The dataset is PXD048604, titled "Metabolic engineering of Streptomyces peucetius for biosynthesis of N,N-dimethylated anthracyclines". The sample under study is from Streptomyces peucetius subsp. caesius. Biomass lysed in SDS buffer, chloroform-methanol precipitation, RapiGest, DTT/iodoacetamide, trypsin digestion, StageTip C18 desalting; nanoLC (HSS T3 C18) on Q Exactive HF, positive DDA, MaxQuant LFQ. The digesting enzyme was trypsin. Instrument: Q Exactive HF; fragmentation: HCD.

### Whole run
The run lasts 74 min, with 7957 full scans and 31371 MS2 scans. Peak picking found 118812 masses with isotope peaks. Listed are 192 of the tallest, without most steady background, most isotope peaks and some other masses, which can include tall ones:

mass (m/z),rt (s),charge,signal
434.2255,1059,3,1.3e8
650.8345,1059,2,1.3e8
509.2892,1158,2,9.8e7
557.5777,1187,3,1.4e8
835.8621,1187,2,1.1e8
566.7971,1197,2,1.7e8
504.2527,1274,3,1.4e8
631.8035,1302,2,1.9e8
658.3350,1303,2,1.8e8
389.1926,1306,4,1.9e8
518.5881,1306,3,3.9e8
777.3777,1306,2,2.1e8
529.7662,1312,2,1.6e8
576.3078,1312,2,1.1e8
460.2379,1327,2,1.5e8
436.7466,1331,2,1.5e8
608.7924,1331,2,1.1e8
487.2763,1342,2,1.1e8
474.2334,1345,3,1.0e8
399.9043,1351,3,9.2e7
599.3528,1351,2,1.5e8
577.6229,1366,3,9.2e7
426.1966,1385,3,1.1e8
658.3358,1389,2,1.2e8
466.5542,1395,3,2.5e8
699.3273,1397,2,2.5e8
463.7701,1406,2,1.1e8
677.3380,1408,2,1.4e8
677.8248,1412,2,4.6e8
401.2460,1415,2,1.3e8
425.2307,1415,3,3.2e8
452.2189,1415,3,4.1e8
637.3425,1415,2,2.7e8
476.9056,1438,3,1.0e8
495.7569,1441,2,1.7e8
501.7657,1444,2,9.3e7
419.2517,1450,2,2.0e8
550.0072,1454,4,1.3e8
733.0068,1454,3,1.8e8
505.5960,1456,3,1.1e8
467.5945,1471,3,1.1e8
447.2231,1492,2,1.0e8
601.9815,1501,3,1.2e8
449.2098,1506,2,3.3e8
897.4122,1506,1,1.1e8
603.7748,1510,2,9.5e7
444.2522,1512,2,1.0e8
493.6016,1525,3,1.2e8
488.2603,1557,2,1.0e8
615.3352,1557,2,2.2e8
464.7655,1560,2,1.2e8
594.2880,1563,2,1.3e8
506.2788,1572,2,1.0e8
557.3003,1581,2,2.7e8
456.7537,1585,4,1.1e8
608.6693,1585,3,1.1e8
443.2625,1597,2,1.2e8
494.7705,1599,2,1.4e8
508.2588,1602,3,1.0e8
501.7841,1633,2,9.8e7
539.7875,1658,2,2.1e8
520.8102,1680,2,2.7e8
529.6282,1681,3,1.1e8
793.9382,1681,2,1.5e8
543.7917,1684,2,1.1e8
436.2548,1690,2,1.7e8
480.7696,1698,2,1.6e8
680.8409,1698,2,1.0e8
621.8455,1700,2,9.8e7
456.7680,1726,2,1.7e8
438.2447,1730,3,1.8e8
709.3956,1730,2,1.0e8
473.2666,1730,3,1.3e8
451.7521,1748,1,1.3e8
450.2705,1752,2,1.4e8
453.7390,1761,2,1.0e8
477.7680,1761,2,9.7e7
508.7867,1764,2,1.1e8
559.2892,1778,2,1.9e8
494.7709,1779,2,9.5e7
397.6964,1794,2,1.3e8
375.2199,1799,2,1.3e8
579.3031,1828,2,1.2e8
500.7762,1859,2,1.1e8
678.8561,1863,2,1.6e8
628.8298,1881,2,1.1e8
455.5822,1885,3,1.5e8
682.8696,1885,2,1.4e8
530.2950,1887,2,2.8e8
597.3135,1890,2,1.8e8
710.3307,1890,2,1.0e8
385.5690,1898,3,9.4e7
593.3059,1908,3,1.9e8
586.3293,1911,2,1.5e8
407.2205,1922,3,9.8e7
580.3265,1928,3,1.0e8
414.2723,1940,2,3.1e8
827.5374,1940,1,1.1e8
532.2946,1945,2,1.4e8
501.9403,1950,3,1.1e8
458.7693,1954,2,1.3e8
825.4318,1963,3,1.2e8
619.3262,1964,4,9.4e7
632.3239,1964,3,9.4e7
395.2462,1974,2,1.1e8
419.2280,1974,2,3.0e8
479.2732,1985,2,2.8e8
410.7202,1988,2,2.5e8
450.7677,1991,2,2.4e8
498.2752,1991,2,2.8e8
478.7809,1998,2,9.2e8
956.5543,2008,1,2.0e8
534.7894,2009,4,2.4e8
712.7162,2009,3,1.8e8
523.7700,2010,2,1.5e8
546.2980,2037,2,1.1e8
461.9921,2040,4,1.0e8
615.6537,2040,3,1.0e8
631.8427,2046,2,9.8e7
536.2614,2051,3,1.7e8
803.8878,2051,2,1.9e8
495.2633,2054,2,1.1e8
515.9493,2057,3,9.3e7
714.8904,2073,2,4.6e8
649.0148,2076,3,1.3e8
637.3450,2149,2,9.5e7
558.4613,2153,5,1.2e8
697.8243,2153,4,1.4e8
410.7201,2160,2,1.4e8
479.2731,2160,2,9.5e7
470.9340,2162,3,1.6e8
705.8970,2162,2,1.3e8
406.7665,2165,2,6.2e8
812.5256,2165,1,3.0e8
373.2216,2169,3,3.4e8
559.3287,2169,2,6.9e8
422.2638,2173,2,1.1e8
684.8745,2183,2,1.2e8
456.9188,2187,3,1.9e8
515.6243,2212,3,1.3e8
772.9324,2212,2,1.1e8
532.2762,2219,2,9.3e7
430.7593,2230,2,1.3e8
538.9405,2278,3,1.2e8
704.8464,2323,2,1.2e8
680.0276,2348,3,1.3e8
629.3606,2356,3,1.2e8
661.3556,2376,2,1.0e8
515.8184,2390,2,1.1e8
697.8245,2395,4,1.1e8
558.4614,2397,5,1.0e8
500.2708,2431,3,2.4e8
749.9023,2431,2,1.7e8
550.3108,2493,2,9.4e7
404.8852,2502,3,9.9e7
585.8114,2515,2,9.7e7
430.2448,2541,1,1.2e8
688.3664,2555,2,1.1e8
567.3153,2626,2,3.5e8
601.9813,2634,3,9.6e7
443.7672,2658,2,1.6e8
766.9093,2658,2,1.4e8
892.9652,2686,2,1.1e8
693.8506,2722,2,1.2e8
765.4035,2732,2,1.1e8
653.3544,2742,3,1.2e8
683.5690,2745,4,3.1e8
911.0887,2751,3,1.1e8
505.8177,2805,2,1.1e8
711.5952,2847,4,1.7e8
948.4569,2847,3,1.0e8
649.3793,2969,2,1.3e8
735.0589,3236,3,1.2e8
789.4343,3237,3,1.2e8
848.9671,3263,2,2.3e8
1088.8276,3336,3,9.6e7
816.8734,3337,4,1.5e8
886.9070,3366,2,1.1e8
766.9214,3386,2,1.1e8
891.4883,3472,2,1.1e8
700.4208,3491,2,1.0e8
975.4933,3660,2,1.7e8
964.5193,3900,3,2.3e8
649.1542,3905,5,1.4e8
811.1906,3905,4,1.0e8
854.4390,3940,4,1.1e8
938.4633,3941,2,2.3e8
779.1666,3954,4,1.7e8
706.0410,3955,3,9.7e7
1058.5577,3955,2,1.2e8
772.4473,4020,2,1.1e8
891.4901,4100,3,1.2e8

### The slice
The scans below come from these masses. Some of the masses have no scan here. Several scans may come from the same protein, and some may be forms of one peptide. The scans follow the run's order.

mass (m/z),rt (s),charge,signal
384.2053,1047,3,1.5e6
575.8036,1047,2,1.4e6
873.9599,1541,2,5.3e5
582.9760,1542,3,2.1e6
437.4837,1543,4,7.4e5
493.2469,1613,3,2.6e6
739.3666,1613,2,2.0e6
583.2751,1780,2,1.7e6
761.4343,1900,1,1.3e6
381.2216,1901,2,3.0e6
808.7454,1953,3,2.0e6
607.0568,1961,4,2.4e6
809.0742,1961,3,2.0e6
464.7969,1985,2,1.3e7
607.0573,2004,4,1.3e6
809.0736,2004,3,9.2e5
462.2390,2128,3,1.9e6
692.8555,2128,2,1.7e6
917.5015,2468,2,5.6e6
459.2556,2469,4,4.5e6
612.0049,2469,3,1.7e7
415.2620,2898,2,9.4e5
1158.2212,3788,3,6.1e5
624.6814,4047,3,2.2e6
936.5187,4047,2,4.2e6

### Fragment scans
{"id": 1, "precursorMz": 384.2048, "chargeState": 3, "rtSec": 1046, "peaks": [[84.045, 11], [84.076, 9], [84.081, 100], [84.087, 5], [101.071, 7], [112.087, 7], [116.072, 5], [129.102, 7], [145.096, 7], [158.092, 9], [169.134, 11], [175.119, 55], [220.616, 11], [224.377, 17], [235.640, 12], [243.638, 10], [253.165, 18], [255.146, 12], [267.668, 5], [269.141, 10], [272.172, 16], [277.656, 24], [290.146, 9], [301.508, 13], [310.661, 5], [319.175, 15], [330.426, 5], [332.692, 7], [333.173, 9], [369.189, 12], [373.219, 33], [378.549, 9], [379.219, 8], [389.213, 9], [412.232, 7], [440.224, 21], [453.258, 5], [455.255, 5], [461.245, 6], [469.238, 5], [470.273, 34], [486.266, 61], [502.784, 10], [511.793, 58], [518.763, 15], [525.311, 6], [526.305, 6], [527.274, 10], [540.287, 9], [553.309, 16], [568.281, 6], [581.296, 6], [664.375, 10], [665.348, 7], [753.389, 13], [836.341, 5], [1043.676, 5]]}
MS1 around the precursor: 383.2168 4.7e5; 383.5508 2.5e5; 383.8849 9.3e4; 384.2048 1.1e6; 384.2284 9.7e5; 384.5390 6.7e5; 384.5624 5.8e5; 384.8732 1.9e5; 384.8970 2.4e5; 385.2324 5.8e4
Interpretation: PDRAPQPVDR, probability 99%
Identified fragments: 84.045 immonium Q-NH3 | 101.071 immonium Q | 112.087 immonium R-NH3 | 158.092 y1-NH3 | 175.119 y1 | 220.616 b4 2+ | 243.638 y4 2+ | 269.141 b5 2+ | 290.146 y2 | 333.173 b6 2+ | 369.189 b3 | 389.213 y3 | 412.232 a4 | 440.224 b4 | 453.258 internal RAPQ | 461.245 y8-NH3 2+ | 469.238 y4-NH3 | 486.266 y4 | 518.763 y9-NH3 2+ | 527.274 y9 2+

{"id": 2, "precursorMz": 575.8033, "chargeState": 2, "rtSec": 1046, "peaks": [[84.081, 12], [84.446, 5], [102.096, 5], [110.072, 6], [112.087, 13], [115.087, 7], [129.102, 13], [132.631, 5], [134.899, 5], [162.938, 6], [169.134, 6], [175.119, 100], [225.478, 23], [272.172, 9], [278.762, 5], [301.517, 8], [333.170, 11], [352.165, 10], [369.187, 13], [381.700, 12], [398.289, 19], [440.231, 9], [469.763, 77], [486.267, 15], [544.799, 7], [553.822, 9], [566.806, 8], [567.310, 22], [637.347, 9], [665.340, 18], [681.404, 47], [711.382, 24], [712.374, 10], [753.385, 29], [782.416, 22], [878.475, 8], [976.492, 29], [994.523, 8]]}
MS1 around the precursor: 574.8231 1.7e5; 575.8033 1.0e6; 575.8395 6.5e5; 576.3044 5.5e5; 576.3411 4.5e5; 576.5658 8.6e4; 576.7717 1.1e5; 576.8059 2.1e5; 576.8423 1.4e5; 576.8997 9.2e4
The same neutral mass as scan 1, in a different charge state and at about the same time. The peaks in common include scan 1's b3, b4, b6 2+, y1 and y4.
Interpretation: PDRAPQPVDR, probability 99%
Identified fragments: 112.087 immonium R-NH3 | 175.119 y1 | 333.170 b6 2+ | 352.165 b3-NH3 | 369.187 b3 | 381.700 b7 2+ | 440.231 b4 | 469.763 y8 2+ | 486.267 y4 | 566.806 parent-H2O 2+ | 637.347 a6 | 665.340 b6 | 711.382 y6 | 782.416 y7 | 976.492 b9

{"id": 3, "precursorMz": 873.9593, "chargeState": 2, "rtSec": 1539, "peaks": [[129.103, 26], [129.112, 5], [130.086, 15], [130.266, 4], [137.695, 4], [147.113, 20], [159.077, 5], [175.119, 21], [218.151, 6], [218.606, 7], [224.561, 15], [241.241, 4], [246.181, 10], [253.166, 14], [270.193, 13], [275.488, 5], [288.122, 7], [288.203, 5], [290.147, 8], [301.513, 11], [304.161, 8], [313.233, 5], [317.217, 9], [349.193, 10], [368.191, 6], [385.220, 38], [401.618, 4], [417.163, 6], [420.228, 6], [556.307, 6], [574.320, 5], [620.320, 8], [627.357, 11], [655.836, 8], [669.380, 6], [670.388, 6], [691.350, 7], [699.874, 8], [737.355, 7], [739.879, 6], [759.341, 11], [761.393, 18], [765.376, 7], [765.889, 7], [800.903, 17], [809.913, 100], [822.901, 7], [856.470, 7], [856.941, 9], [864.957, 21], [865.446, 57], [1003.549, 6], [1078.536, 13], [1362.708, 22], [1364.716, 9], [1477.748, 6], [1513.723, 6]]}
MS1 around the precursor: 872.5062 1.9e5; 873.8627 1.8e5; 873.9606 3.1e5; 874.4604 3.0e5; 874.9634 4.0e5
Interpretation: LRDAGRPFSQQAAMAK, probability 90%
Identified fragments: 129.103 y1-H2O | 129.112 immonium R | 130.086 y1-NH3 | 147.113 y1 | 218.151 y2 | 253.166 b2-NH3 | 270.193 b2 | 349.193 y3 | 368.191 b3-NH3 | 385.220 b3 | 420.228 y4 | 620.320 b11-NH3 2+ | 655.836 b12-NH3 2+ | 669.380 b6 | 691.350 b13-NH3 2+ | 699.874 b13 2+ | 765.376 b14 2+ | 800.903 b15 2+ | 864.957 parent-H2O 2+ | 865.446 parent-NH3 2+ | 1078.536 y10 | 1362.708 y13 | 1477.748 y14

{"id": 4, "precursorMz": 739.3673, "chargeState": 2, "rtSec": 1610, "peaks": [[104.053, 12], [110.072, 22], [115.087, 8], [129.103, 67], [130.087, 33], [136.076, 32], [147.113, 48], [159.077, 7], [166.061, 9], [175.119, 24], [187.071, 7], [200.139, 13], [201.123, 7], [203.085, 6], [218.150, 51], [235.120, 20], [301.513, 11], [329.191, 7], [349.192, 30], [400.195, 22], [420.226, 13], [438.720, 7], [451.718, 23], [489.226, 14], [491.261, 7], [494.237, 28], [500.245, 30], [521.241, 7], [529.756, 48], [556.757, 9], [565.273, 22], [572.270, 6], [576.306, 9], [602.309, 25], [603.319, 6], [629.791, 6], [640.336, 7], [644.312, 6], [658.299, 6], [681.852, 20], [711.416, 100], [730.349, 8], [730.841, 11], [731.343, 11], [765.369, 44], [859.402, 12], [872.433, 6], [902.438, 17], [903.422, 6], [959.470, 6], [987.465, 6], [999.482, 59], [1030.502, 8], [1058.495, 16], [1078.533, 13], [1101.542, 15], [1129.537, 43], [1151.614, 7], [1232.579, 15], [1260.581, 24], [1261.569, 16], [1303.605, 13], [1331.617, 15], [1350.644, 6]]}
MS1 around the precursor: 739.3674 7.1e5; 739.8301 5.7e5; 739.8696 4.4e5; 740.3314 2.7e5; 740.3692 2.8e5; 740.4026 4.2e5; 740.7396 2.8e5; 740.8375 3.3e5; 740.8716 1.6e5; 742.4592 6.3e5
Compared with scan 3, the neutral mass is about 269.18 Da lighter. Recurring here: that scan's y1, y2, y3, y4 and y10. Shifted by that mass, divided by the ion's charge: scan 3's b6 to 400.195 (b4 here), b13 2+ to 565.273 (b11 2+ here).
Interpretation: DAGRPFSQQAAMAK, probability 99%
Identified fragments: 104.053 immonium M | 129.103 y1-H2O | 130.087 y1-NH3 | 147.113 y1 | 159.077 a2 | 187.071 b2 | 200.139 y2-H2O | 201.123 y2-NH3 | 203.085 internal AM | 218.150 y2 | 349.192 y3 | 400.195 b4 | 420.226 y4 | 491.261 y5 | 494.237 b9 2+ | 521.241 b10-NH3 2+ | 529.756 b10 2+ | 556.757 b11-NH3 2+ | 565.273 b11 2+ | 644.312 b6 | 681.852 y13 2+ | 730.349 parent-H2O 2+ | 730.841 parent-NH3 2+ | 731.343 b7 | 859.402 b8 | 959.470 a9 | 987.465 b9 | 1030.502 a10 | 1058.495 b10 | 1078.533 y10 | 1101.542 a11 | 1129.537 b11 | 1232.579 a12 | 1260.581 b12 | 1331.617 b13

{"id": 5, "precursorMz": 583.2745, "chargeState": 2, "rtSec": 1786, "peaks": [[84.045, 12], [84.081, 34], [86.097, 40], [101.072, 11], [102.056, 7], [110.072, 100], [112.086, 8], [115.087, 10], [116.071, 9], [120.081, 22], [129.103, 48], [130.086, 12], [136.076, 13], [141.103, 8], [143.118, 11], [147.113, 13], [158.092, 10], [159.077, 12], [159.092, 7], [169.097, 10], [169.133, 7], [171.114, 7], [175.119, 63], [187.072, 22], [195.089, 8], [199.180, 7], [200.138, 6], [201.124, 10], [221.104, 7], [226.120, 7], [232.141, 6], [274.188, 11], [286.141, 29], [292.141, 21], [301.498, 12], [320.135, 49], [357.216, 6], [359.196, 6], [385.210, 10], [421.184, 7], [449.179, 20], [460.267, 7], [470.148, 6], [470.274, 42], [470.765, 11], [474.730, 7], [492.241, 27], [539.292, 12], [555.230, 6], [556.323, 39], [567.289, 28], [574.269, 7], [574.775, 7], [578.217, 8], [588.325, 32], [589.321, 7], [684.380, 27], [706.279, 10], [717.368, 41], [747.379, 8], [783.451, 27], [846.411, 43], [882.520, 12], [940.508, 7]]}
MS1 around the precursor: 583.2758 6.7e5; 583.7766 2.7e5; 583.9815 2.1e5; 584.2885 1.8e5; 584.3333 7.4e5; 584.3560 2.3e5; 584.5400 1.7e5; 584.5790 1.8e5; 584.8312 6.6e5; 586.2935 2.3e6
Interpretation: [-17.0265]-QAHEEGAWVR, probability 99%
Identified fragments: 84.045 a1 | 101.072 immonium Q | 102.056 immonium E | 110.072 immonium H | 112.086 immonium R-NH3 | 158.092 y1-NH3 | 159.077 internal EG-CO | 159.092 immonium W | 175.119 y1 | 187.072 internal EG | 274.188 y2 | 292.141 a3 | 320.135 b3 | 421.184 a4 | 449.179 b4 | 460.267 y3 | 492.241 y8 2+ | 574.269 parent-H2O 2+ | 574.775 parent-H2O 2+ M+1 | 578.217 b5 | 588.325 y5 | 706.279 b7 | 717.368 y6 | 846.411 y7

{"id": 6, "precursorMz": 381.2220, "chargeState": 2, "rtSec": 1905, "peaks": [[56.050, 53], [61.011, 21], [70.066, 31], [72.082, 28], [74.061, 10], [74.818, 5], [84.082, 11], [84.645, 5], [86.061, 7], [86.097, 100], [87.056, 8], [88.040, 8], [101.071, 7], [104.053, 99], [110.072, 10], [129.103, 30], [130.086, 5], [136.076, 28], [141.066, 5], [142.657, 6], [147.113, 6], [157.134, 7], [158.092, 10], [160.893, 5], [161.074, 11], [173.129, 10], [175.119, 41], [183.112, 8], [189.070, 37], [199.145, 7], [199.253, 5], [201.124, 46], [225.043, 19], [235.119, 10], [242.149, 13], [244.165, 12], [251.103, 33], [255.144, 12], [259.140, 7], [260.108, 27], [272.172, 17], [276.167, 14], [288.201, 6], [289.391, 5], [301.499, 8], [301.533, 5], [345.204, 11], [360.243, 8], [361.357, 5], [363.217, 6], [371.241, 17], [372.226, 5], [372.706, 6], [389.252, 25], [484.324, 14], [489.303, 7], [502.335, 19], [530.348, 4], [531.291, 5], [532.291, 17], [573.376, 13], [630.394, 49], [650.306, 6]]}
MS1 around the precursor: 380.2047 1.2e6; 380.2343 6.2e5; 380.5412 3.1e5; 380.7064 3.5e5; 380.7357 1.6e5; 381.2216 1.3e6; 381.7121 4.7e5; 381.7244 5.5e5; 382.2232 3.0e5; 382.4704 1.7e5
Interpretation: MGALLTR, probability 99%
Identified fragments: 74.061 immonium T | 86.097 immonium L/I | 104.053 immonium M | 158.092 y1-NH3 | 161.074 a2 | 175.119 y1 | 189.070 b2 | 242.149 internal GAL | 259.140 y2-NH3 | 260.108 b3 | 276.167 y2 | 371.241 y3-H2O | 372.226 y3-NH3 | 372.706 parent-NH3 2+ | 389.252 y3 | 484.324 y4-H2O | 502.335 y4 | 573.376 y5 | 630.394 y6

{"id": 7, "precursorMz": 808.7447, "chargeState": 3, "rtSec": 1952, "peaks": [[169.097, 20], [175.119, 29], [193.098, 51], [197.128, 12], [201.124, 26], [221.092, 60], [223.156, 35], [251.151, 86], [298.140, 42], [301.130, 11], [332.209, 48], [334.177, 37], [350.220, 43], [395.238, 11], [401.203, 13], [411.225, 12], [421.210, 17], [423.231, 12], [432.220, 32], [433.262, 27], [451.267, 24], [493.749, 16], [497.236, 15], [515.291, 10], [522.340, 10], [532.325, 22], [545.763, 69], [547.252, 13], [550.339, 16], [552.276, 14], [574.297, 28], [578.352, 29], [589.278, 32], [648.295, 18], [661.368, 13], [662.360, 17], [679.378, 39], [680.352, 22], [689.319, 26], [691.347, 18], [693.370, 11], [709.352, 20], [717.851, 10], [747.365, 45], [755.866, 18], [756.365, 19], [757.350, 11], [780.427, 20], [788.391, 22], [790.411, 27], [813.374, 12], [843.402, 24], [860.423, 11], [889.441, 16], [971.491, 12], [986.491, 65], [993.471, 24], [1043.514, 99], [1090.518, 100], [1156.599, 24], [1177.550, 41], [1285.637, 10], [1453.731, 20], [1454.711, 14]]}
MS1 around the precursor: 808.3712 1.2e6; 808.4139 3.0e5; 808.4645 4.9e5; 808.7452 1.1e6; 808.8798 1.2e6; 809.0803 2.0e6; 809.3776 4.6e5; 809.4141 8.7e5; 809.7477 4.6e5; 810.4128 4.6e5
Interpretation: LTAHEQYKPAEIGPTVDENGVR, probability 99%
Identified fragments: 175.119 y1 | 197.128 b2-H2O | 298.140 internal PAE | 395.238 a4 | 411.225 internal PAEI | 423.231 b4 | 493.749 y9 2+ | 552.276 b5 | 574.297 y5 | 689.319 y6 | 788.391 y7 | 843.402 b7 | 889.441 y8 | 971.491 b8 | 986.491 y9 | 1043.514 y10 | 1156.599 y11 | 1285.637 y12 | 1453.731 y14

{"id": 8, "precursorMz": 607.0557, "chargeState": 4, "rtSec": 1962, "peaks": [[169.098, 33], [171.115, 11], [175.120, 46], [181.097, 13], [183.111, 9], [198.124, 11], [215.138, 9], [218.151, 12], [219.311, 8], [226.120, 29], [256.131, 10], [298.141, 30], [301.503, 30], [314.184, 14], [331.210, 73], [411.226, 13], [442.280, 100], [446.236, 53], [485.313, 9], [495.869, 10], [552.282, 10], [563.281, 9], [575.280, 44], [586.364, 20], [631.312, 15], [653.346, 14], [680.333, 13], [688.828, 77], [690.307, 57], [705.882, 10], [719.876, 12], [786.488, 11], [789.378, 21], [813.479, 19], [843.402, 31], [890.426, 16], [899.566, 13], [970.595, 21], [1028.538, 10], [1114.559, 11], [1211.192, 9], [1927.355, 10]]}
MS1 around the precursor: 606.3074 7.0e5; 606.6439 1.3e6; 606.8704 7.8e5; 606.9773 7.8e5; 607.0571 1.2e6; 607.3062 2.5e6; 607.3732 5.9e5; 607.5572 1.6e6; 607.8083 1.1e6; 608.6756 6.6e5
Against scan 7, the neutral mass is about 0.98 Da heavier. The peaks in common include scan 7's b5, b7 and y1. Moved by the same mass: scan 7's y5 to 575.280, y6 to 690.307, y7 to 789.378, y8 to 890.426.
Interpretation: LTAHEQYKPAEIGPTVDEN[+0.9840]GVR, probability 99%
Identified fragments: 169.098 internal PA | 171.115 internal IG | 175.120 y1 | 215.138 b2 | 256.131 internal GPT | 298.141 internal PAE | 314.184 y3-NH3 | 331.210 y3 | 411.226 internal PAEI | 446.236 y4 | 552.282 b5 | 575.280 y5 | 680.333 b6 | 690.307 y6 | 719.876 b13 2+ | 789.378 y7 | 843.402 b7 | 890.426 y8

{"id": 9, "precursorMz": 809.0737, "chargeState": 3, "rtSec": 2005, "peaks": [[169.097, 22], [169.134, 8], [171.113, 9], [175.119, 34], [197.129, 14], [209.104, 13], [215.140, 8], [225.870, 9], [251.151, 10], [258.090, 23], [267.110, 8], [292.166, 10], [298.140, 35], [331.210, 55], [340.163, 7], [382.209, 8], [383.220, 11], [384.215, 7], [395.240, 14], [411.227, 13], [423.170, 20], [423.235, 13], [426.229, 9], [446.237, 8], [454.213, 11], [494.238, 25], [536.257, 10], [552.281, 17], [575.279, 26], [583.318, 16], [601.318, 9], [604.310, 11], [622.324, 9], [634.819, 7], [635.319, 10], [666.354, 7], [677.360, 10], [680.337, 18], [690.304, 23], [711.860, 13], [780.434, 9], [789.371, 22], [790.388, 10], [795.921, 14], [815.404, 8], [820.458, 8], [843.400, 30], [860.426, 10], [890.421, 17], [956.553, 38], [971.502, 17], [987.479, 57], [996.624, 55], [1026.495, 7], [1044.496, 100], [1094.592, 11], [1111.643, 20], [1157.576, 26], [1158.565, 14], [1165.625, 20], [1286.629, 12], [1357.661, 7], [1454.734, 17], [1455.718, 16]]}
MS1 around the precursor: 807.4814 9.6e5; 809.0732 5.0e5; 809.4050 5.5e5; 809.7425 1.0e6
The same neutral mass as scan 8, in a different charge state. Shared peaks include that scan's b7, y1, y3, y4, y5, y6, y7 and y8.
Interpretation: LTAHEQYKPAEIGPTVDEN[+0.9840]GVR, probability 99%
Identified fragments: 169.097 internal PA | 171.113 internal IG | 175.119 y1 | 197.129 b2-H2O | 209.104 internal AH | 215.140 b2 | 267.110 internal HE | 292.166 internal YK | 298.140 internal PAE | 331.210 y3 | 395.240 a4 | 411.227 internal PAEI | 423.235 b4 | 446.237 y4 | 494.238 y9 2+ | 552.281 b5 | 575.279 y5 | 634.819 b11 2+ | 635.319 b11 2+ M+1 | 680.337 b6 | 690.304 y6 | 789.371 y7 | 815.404 a7 | 843.400 b7 | 890.421 y8 | 971.502 b8 | 987.479 y9 | 1026.495 y10-H2O | 1044.496 y10 | 1157.576 y11 | 1286.629 y12 | 1357.661 y13

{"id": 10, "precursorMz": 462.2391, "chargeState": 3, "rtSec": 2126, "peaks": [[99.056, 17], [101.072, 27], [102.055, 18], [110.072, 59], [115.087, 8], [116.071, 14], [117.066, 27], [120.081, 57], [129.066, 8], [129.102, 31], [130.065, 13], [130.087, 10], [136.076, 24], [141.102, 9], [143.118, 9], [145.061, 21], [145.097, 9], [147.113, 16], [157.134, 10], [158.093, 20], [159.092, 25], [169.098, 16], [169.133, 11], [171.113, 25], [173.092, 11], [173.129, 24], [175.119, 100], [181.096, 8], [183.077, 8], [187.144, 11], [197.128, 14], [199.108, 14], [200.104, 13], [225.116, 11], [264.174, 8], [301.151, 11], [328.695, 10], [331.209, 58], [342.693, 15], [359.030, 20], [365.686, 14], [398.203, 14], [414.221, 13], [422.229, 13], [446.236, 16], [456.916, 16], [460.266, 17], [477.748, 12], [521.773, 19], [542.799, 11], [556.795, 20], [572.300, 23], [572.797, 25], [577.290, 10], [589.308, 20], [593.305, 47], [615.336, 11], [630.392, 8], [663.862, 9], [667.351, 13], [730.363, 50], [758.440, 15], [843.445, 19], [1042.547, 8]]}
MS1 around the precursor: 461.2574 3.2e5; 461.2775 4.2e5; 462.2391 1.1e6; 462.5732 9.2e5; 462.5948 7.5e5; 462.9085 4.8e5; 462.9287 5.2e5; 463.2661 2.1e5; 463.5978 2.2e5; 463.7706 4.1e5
Interpretation: GSPTAQLHFDGVR, probability 99%
Identified fragments: 101.072 immonium Q | 110.072 immonium H | 117.066 a2 | 120.081 immonium F | 145.061 b2 | 145.097 internal TA-CO | 158.093 y1-NH3 | 171.113 internal PT-CO | 173.092 internal TA | 175.119 y1 | 181.096 internal PT-H2O | 199.108 internal PT | 200.104 internal AQ | 301.151 internal TAQ | 331.209 y3 | 365.686 y6 2+ | 398.203 internal PTAQ | 414.221 y11 3+ | 422.229 y7 2+ | 446.236 y4 | 477.748 y8-NH3 2+ | 521.773 y9 2+ | 572.300 y10 2+ | 572.797 y10 2+ M+1 | 593.305 y5 | 730.363 y6 | 843.445 y7 | 1042.547 y9

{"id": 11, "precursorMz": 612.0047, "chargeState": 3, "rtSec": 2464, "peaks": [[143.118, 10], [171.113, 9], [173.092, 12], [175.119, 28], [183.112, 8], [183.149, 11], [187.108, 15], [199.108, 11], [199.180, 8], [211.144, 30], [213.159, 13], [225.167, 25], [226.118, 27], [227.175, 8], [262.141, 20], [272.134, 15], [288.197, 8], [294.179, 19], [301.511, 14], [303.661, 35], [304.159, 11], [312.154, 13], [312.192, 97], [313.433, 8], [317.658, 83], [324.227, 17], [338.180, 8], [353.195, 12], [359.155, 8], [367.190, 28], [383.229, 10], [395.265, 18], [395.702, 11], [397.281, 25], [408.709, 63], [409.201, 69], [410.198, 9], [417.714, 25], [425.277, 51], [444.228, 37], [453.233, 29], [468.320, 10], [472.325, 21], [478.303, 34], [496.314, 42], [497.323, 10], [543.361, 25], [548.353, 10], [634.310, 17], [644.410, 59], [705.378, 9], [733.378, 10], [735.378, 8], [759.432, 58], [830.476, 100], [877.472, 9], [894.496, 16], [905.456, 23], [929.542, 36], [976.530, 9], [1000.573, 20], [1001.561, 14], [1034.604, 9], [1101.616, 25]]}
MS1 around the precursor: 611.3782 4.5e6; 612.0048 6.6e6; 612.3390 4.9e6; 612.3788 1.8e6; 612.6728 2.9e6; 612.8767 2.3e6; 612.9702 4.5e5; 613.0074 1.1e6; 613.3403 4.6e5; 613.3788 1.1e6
Interpretation: DRHPQVTAVADTAALIR, probability 99%
Identified fragments: 143.118 internal AV-CO | 171.113 internal AV | 173.092 internal TA | 175.119 y1 | 199.180 internal LI-CO | 226.118 internal PQ | 227.175 internal LI | 272.134 b2 | 317.658 b5 2+ | 359.155 internal ADTA | 367.190 b6 2+ | 408.709 b7-H2O 2+ | 409.201 b3 | 417.714 b7 2+ | 444.228 b8-H2O 2+ | 453.233 b8 2+ | 472.325 y4 | 543.361 y5 | 634.310 b5 | 644.410 y6 | 705.378 a6 | 733.378 b6 | 759.432 y7 | 830.476 y8 | 905.456 b8 | 929.542 y9 | 1000.573 y10 | 1101.616 y11

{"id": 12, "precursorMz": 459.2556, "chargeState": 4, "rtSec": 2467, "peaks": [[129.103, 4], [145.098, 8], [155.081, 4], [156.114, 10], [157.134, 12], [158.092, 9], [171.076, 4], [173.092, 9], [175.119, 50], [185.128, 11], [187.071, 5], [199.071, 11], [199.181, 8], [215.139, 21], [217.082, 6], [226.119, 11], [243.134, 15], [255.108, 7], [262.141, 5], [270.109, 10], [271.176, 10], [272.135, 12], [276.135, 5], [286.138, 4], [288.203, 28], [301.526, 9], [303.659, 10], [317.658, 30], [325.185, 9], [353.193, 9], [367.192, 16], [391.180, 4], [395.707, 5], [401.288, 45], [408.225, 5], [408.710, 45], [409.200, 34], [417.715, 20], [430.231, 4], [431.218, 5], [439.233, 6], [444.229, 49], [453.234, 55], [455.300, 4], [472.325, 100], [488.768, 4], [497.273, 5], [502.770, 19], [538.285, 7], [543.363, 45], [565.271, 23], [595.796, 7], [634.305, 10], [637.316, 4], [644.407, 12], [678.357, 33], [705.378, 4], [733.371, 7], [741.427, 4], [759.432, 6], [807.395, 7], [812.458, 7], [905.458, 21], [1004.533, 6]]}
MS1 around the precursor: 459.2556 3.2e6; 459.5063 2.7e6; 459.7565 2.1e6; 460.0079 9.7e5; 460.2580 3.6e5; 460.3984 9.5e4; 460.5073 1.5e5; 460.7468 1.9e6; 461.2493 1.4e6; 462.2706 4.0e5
Same neutral mass as scan 11, in a different charge state and at about the same time. The peaks in common include scan 11's b7 2+, b8, b8 2+, y1, y4, y5, y6 and y7.
Interpretation: DRHPQVTAVADTAALIR, probability 99%
Identified fragments: 145.098 internal TA-CO | 155.081 internal TA-H2O | 157.134 internal AL-CO | 158.092 y1-NH3 | 173.092 internal TA | 175.119 y1 | 185.128 internal AL | 187.071 internal AD | 199.071 internal DT-H2O | 217.082 internal DT | 226.119 internal PQ | 255.108 b2-NH3 | 271.176 y2-NH3 | 272.135 b2 | 286.138 internal VAD | 288.203 y2 | 317.658 b5 2+ | 325.185 internal PQV | 367.192 b6 2+ | 391.180 b3-H2O | 401.288 y3 | 408.710 b7-H2O 2+ | 409.200 b3 | 417.715 b7 2+ | 431.218 b12 3+ | 444.229 b8-H2O 2+ | 453.234 b8 2+ | 455.300 y4-NH3 | 472.325 y4 | 497.273 internal PQVTA | 502.770 b9 2+ | 538.285 b10 2+ | 543.363 y5 | 595.796 b11 2+ | 634.305 b5 | 637.316 b12-H2O 2+ | 644.407 y6 | 705.378 a6 | 733.371 b6 | 741.427 y7-H2O | 759.432 y7 | 812.458 y8-H2O | 905.458 b8 | 1004.533 b9

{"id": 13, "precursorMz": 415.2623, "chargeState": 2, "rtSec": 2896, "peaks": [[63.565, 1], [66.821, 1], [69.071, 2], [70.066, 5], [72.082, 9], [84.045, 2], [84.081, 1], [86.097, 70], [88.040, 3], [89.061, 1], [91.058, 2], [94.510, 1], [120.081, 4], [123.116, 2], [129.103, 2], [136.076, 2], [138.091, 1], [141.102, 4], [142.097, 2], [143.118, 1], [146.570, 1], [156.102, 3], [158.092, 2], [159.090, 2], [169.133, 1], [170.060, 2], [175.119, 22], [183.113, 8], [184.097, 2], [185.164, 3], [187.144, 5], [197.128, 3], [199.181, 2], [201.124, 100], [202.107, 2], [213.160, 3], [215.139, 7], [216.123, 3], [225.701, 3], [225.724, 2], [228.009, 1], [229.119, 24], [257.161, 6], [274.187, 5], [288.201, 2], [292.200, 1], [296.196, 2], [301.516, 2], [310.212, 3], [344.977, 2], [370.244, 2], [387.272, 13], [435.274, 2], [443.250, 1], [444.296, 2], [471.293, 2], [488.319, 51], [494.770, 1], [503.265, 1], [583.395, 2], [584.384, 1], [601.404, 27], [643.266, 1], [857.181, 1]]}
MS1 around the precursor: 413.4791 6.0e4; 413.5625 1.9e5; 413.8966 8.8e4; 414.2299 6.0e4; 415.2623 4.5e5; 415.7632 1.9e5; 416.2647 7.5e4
Interpretation: DLITLVR, probability 99%
Identified fragments: 72.082 immonium V | 86.097 immonium L/I | 88.040 a1 | 158.092 y1-NH3 | 175.119 y1 | 185.164 internal LV-CO | 187.144 internal IT-CO | 197.128 internal IT-H2O | 201.124 a2 | 213.160 internal LV | 215.139 internal IT | 229.119 b2 | 257.161 y2-NH3 | 274.187 y2 | 292.200 y5-H2O 2+ | 370.244 y3-NH3 | 387.272 y3 | 443.250 b4 | 471.293 y4-NH3 | 488.319 y4 | 583.395 y5-H2O | 601.404 y5

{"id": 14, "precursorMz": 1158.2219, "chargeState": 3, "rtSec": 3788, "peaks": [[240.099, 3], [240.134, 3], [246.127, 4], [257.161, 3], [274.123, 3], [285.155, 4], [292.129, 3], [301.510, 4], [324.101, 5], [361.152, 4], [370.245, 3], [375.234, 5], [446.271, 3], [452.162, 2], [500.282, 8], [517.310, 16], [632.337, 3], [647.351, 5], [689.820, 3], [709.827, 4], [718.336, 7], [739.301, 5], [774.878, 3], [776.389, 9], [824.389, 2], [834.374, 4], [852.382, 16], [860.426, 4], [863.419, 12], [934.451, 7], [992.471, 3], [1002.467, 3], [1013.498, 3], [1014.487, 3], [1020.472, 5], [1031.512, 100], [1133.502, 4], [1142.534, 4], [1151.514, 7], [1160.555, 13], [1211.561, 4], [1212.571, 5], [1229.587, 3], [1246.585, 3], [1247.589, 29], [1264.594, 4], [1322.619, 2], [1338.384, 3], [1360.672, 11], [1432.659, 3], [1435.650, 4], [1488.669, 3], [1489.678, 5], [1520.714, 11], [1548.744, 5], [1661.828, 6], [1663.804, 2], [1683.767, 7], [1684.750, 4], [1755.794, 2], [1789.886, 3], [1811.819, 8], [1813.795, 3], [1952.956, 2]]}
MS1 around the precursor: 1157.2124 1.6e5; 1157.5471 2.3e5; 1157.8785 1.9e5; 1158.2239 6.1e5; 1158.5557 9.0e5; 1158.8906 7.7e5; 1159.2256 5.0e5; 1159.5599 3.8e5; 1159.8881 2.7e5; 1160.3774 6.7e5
Interpretation: EQQSEHLPAMLGGGLLGAYC[+57.0215]LSEPASGSDAASLR, probability 99%
Identified fragments: 240.099 b2-H2O | 246.127 internal C[+57.0215]L-CO | 274.123 internal C[+57.0215]L | 285.155 internal LGGG | 292.129 internal GAY | 324.101 internal YC[+57.0215] | 361.152 b6-H2O 2+ | 375.234 y3 | 446.271 y4 | 452.162 internal GAYC[+57.0215] | 500.282 y5-NH3 | 517.310 y5 | 632.337 y6 | 689.820 b13 2+ | 709.827 b14-NH3 2+ | 718.336 b14 2+ | 739.301 b6 | 774.878 b15 2+ | 776.389 y8 | 824.389 a7 | 834.374 b7-H2O | 852.382 b7 | 863.419 y9 | 934.451 y10 | 1002.467 b9-H2O | 1013.498 y11-H2O | 1014.487 y11-NH3 | 1020.472 b9 | 1031.512 y11 | 1133.502 b10-H2O | 1142.534 y12-H2O | 1151.514 b10 | 1160.555 y12 | 1212.571 b23-H2O 2+ | 1229.587 y13-H2O | 1246.585 b11-H2O | 1247.589 y13 | 1264.594 b11 | 1360.672 y14 | 1435.650 b14 | 1520.714 y15 | 1548.744 b15 | 1661.828 b16 | 1663.804 y33-NH3 2+ | 1683.767 y16 | 1789.886 b18 | 1811.819 y18 | 1952.956 b19

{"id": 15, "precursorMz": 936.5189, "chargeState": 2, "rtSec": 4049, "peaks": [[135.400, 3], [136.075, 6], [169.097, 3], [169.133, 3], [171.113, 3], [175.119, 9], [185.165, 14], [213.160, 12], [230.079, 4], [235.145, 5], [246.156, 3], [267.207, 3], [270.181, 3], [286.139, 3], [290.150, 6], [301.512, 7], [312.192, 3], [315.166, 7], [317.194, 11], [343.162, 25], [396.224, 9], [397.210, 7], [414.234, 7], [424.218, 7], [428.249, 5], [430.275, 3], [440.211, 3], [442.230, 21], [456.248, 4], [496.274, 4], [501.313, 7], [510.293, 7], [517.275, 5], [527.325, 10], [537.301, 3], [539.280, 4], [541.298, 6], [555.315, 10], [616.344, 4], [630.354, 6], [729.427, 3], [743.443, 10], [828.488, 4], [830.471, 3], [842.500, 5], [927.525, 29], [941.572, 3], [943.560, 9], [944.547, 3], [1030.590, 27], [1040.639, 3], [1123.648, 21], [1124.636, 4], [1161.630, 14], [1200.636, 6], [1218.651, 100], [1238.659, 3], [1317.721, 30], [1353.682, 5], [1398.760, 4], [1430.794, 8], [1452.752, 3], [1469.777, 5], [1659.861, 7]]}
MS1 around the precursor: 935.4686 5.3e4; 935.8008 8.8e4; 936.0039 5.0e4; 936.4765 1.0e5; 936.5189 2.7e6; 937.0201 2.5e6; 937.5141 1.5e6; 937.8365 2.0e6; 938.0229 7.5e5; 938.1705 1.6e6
Interpretation: VLGGDLVGMSTVLEAIAAR, probability 99%
Identified fragments: 171.113 internal LG | 175.119 y1 | 185.165 a2 | 213.160 b2 | 230.079 internal GGD | 246.156 y2 | 270.181 b3 | 286.139 internal GDL | 317.194 y3 | 343.162 internal LGGD | 414.234 a5 | 424.218 b5-H2O | 430.275 y4 | 442.230 b5 | 501.313 y5 | 537.301 b6-H2O | 555.315 b6 | 630.354 y6 | 743.443 y7 | 842.500 y8 | 943.560 y9 | 1030.590 y10 | 1161.630 y11 | 1200.636 y12-H2O | 1218.651 y12 | 1317.721 y13 | 1430.794 y14 | 1659.861 y17

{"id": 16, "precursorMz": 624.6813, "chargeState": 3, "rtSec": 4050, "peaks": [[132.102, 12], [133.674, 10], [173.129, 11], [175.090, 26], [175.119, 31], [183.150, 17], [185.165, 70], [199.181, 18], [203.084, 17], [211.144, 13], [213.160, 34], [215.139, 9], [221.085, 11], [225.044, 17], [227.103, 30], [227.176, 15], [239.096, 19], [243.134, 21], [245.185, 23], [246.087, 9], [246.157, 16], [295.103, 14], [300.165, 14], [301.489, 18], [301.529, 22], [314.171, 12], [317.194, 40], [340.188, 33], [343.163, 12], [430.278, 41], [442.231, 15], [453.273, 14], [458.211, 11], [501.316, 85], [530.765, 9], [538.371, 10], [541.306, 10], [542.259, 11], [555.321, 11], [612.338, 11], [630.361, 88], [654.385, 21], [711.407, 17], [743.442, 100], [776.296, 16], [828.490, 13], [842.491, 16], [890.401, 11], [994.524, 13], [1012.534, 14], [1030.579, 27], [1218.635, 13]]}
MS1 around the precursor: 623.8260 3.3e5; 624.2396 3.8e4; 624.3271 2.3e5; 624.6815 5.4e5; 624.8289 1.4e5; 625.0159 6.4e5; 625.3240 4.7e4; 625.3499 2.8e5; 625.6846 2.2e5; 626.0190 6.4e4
The same neutral mass as scan 15, in a different charge state and at about the same time. Recurring here: that scan's b6, y1, y2, y3, y4, y5, y6 and y7.
Interpretation: VLGGDLVGMSTVLEAIAAR, probability 99%
Identified fragments: 175.119 y1 | 185.165 a2 | 213.160 b2 | 215.139 internal LE-CO | 243.134 internal LE | 246.157 y2 | 300.165 y3-NH3 | 314.171 internal LEA | 317.194 y3 | 343.163 internal LGGD | 430.278 y4 | 442.231 b5 | 501.316 y5 | 555.321 b6 | 630.361 y6 | 654.385 b7 | 711.407 b8 | 743.442 y7

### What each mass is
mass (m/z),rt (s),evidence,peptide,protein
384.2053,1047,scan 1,PDRAPQPVDR,Acyl-CoA dehydrogenase family protein (A0ABY6I230)
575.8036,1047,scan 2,PDRAPQPVDR,Acyl-CoA dehydrogenase family protein (A0ABY6I230)
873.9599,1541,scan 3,LRDAGRPFSQQAAMAK,Acyl-CoA dehydrogenase family protein (A0ABY6I230)
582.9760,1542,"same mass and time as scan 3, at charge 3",LRDAGRPFSQQAAMAK,Acyl-CoA dehydrogenase family protein (A0ABY6I230)
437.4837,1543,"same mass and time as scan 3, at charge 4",LRDAGRPFSQQAAMAK,Acyl-CoA dehydrogenase family protein (A0ABY6I230)
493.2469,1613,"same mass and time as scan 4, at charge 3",DAGRPFSQQAAMAK,Acyl-CoA dehydrogenase family protein (A0ABY6I230)
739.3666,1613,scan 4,DAGRPFSQQAAMAK,Acyl-CoA dehydrogenase family protein (A0ABY6I230)
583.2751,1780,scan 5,[-17.0265]-QAHEEGAWVR,-
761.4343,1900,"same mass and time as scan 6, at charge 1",MGALLTR,Purine nucleoside phosphorylase (A0ABY6IAL3)
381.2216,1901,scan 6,MGALLTR,Purine nucleoside phosphorylase (A0ABY6IAL3)
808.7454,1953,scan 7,LTAHEQYKPAEIGPTVDENGVR,-
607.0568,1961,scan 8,LTAHEQYKPAEIGPTVDEN[+0.9840]GVR,-
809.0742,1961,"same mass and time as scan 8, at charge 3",LTAHEQYKPAEIGPTVDEN[+0.9840]GVR,-
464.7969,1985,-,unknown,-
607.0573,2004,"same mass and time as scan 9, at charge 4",LTAHEQYKPAEIGPTVDEN[+0.9840]GVR,-
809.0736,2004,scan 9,LTAHEQYKPAEIGPTVDEN[+0.9840]GVR,-
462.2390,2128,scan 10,GSPTAQLHFDGVR,Acyl-CoA dehydrogenase family protein (A0ABY6I230)
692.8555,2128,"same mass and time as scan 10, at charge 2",GSPTAQLHFDGVR,Acyl-CoA dehydrogenase family protein (A0ABY6I230)
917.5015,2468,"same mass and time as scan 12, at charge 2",DRHPQVTAVADTAALIR,-
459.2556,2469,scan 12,DRHPQVTAVADTAALIR,-
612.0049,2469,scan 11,DRHPQVTAVADTAALIR,-
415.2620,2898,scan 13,DLITLVR,Acyl-CoA dehydrogenase family protein (A0ABY6I230)
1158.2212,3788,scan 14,EQQSEHLPAMLGGGLLGAYC[+57.0215]LSEPASGSDAASLR,Acyl-CoA dehydrogenase family protein (A0ABY6I230)
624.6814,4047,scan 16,VLGGDLVGMSTVLEAIAAR,Purine nucleoside phosphorylase (A0ABY6IAL3)
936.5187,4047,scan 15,VLGGDLVGMSTVLEAIAAR,Purine nucleoside phosphorylase (A0ABY6IAL3)

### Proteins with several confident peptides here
- Scans 1, 2, 3, 4, 10, 13 and 14: 6 peptides of Acyl-CoA dehydrogenase family protein (OGH68_05850, A0ABY6I230). These scans cover residues 2-11, 20-26, 113-146, 213-225 and 312-327 of its 390 residues.
- Scans 6, 15 and 16: 2 peptides of Purine nucleoside phosphorylase (OGH68_23010, A0ABY6IAL3). These scans cover residues 207-225 and 265-271 of its 276 residues.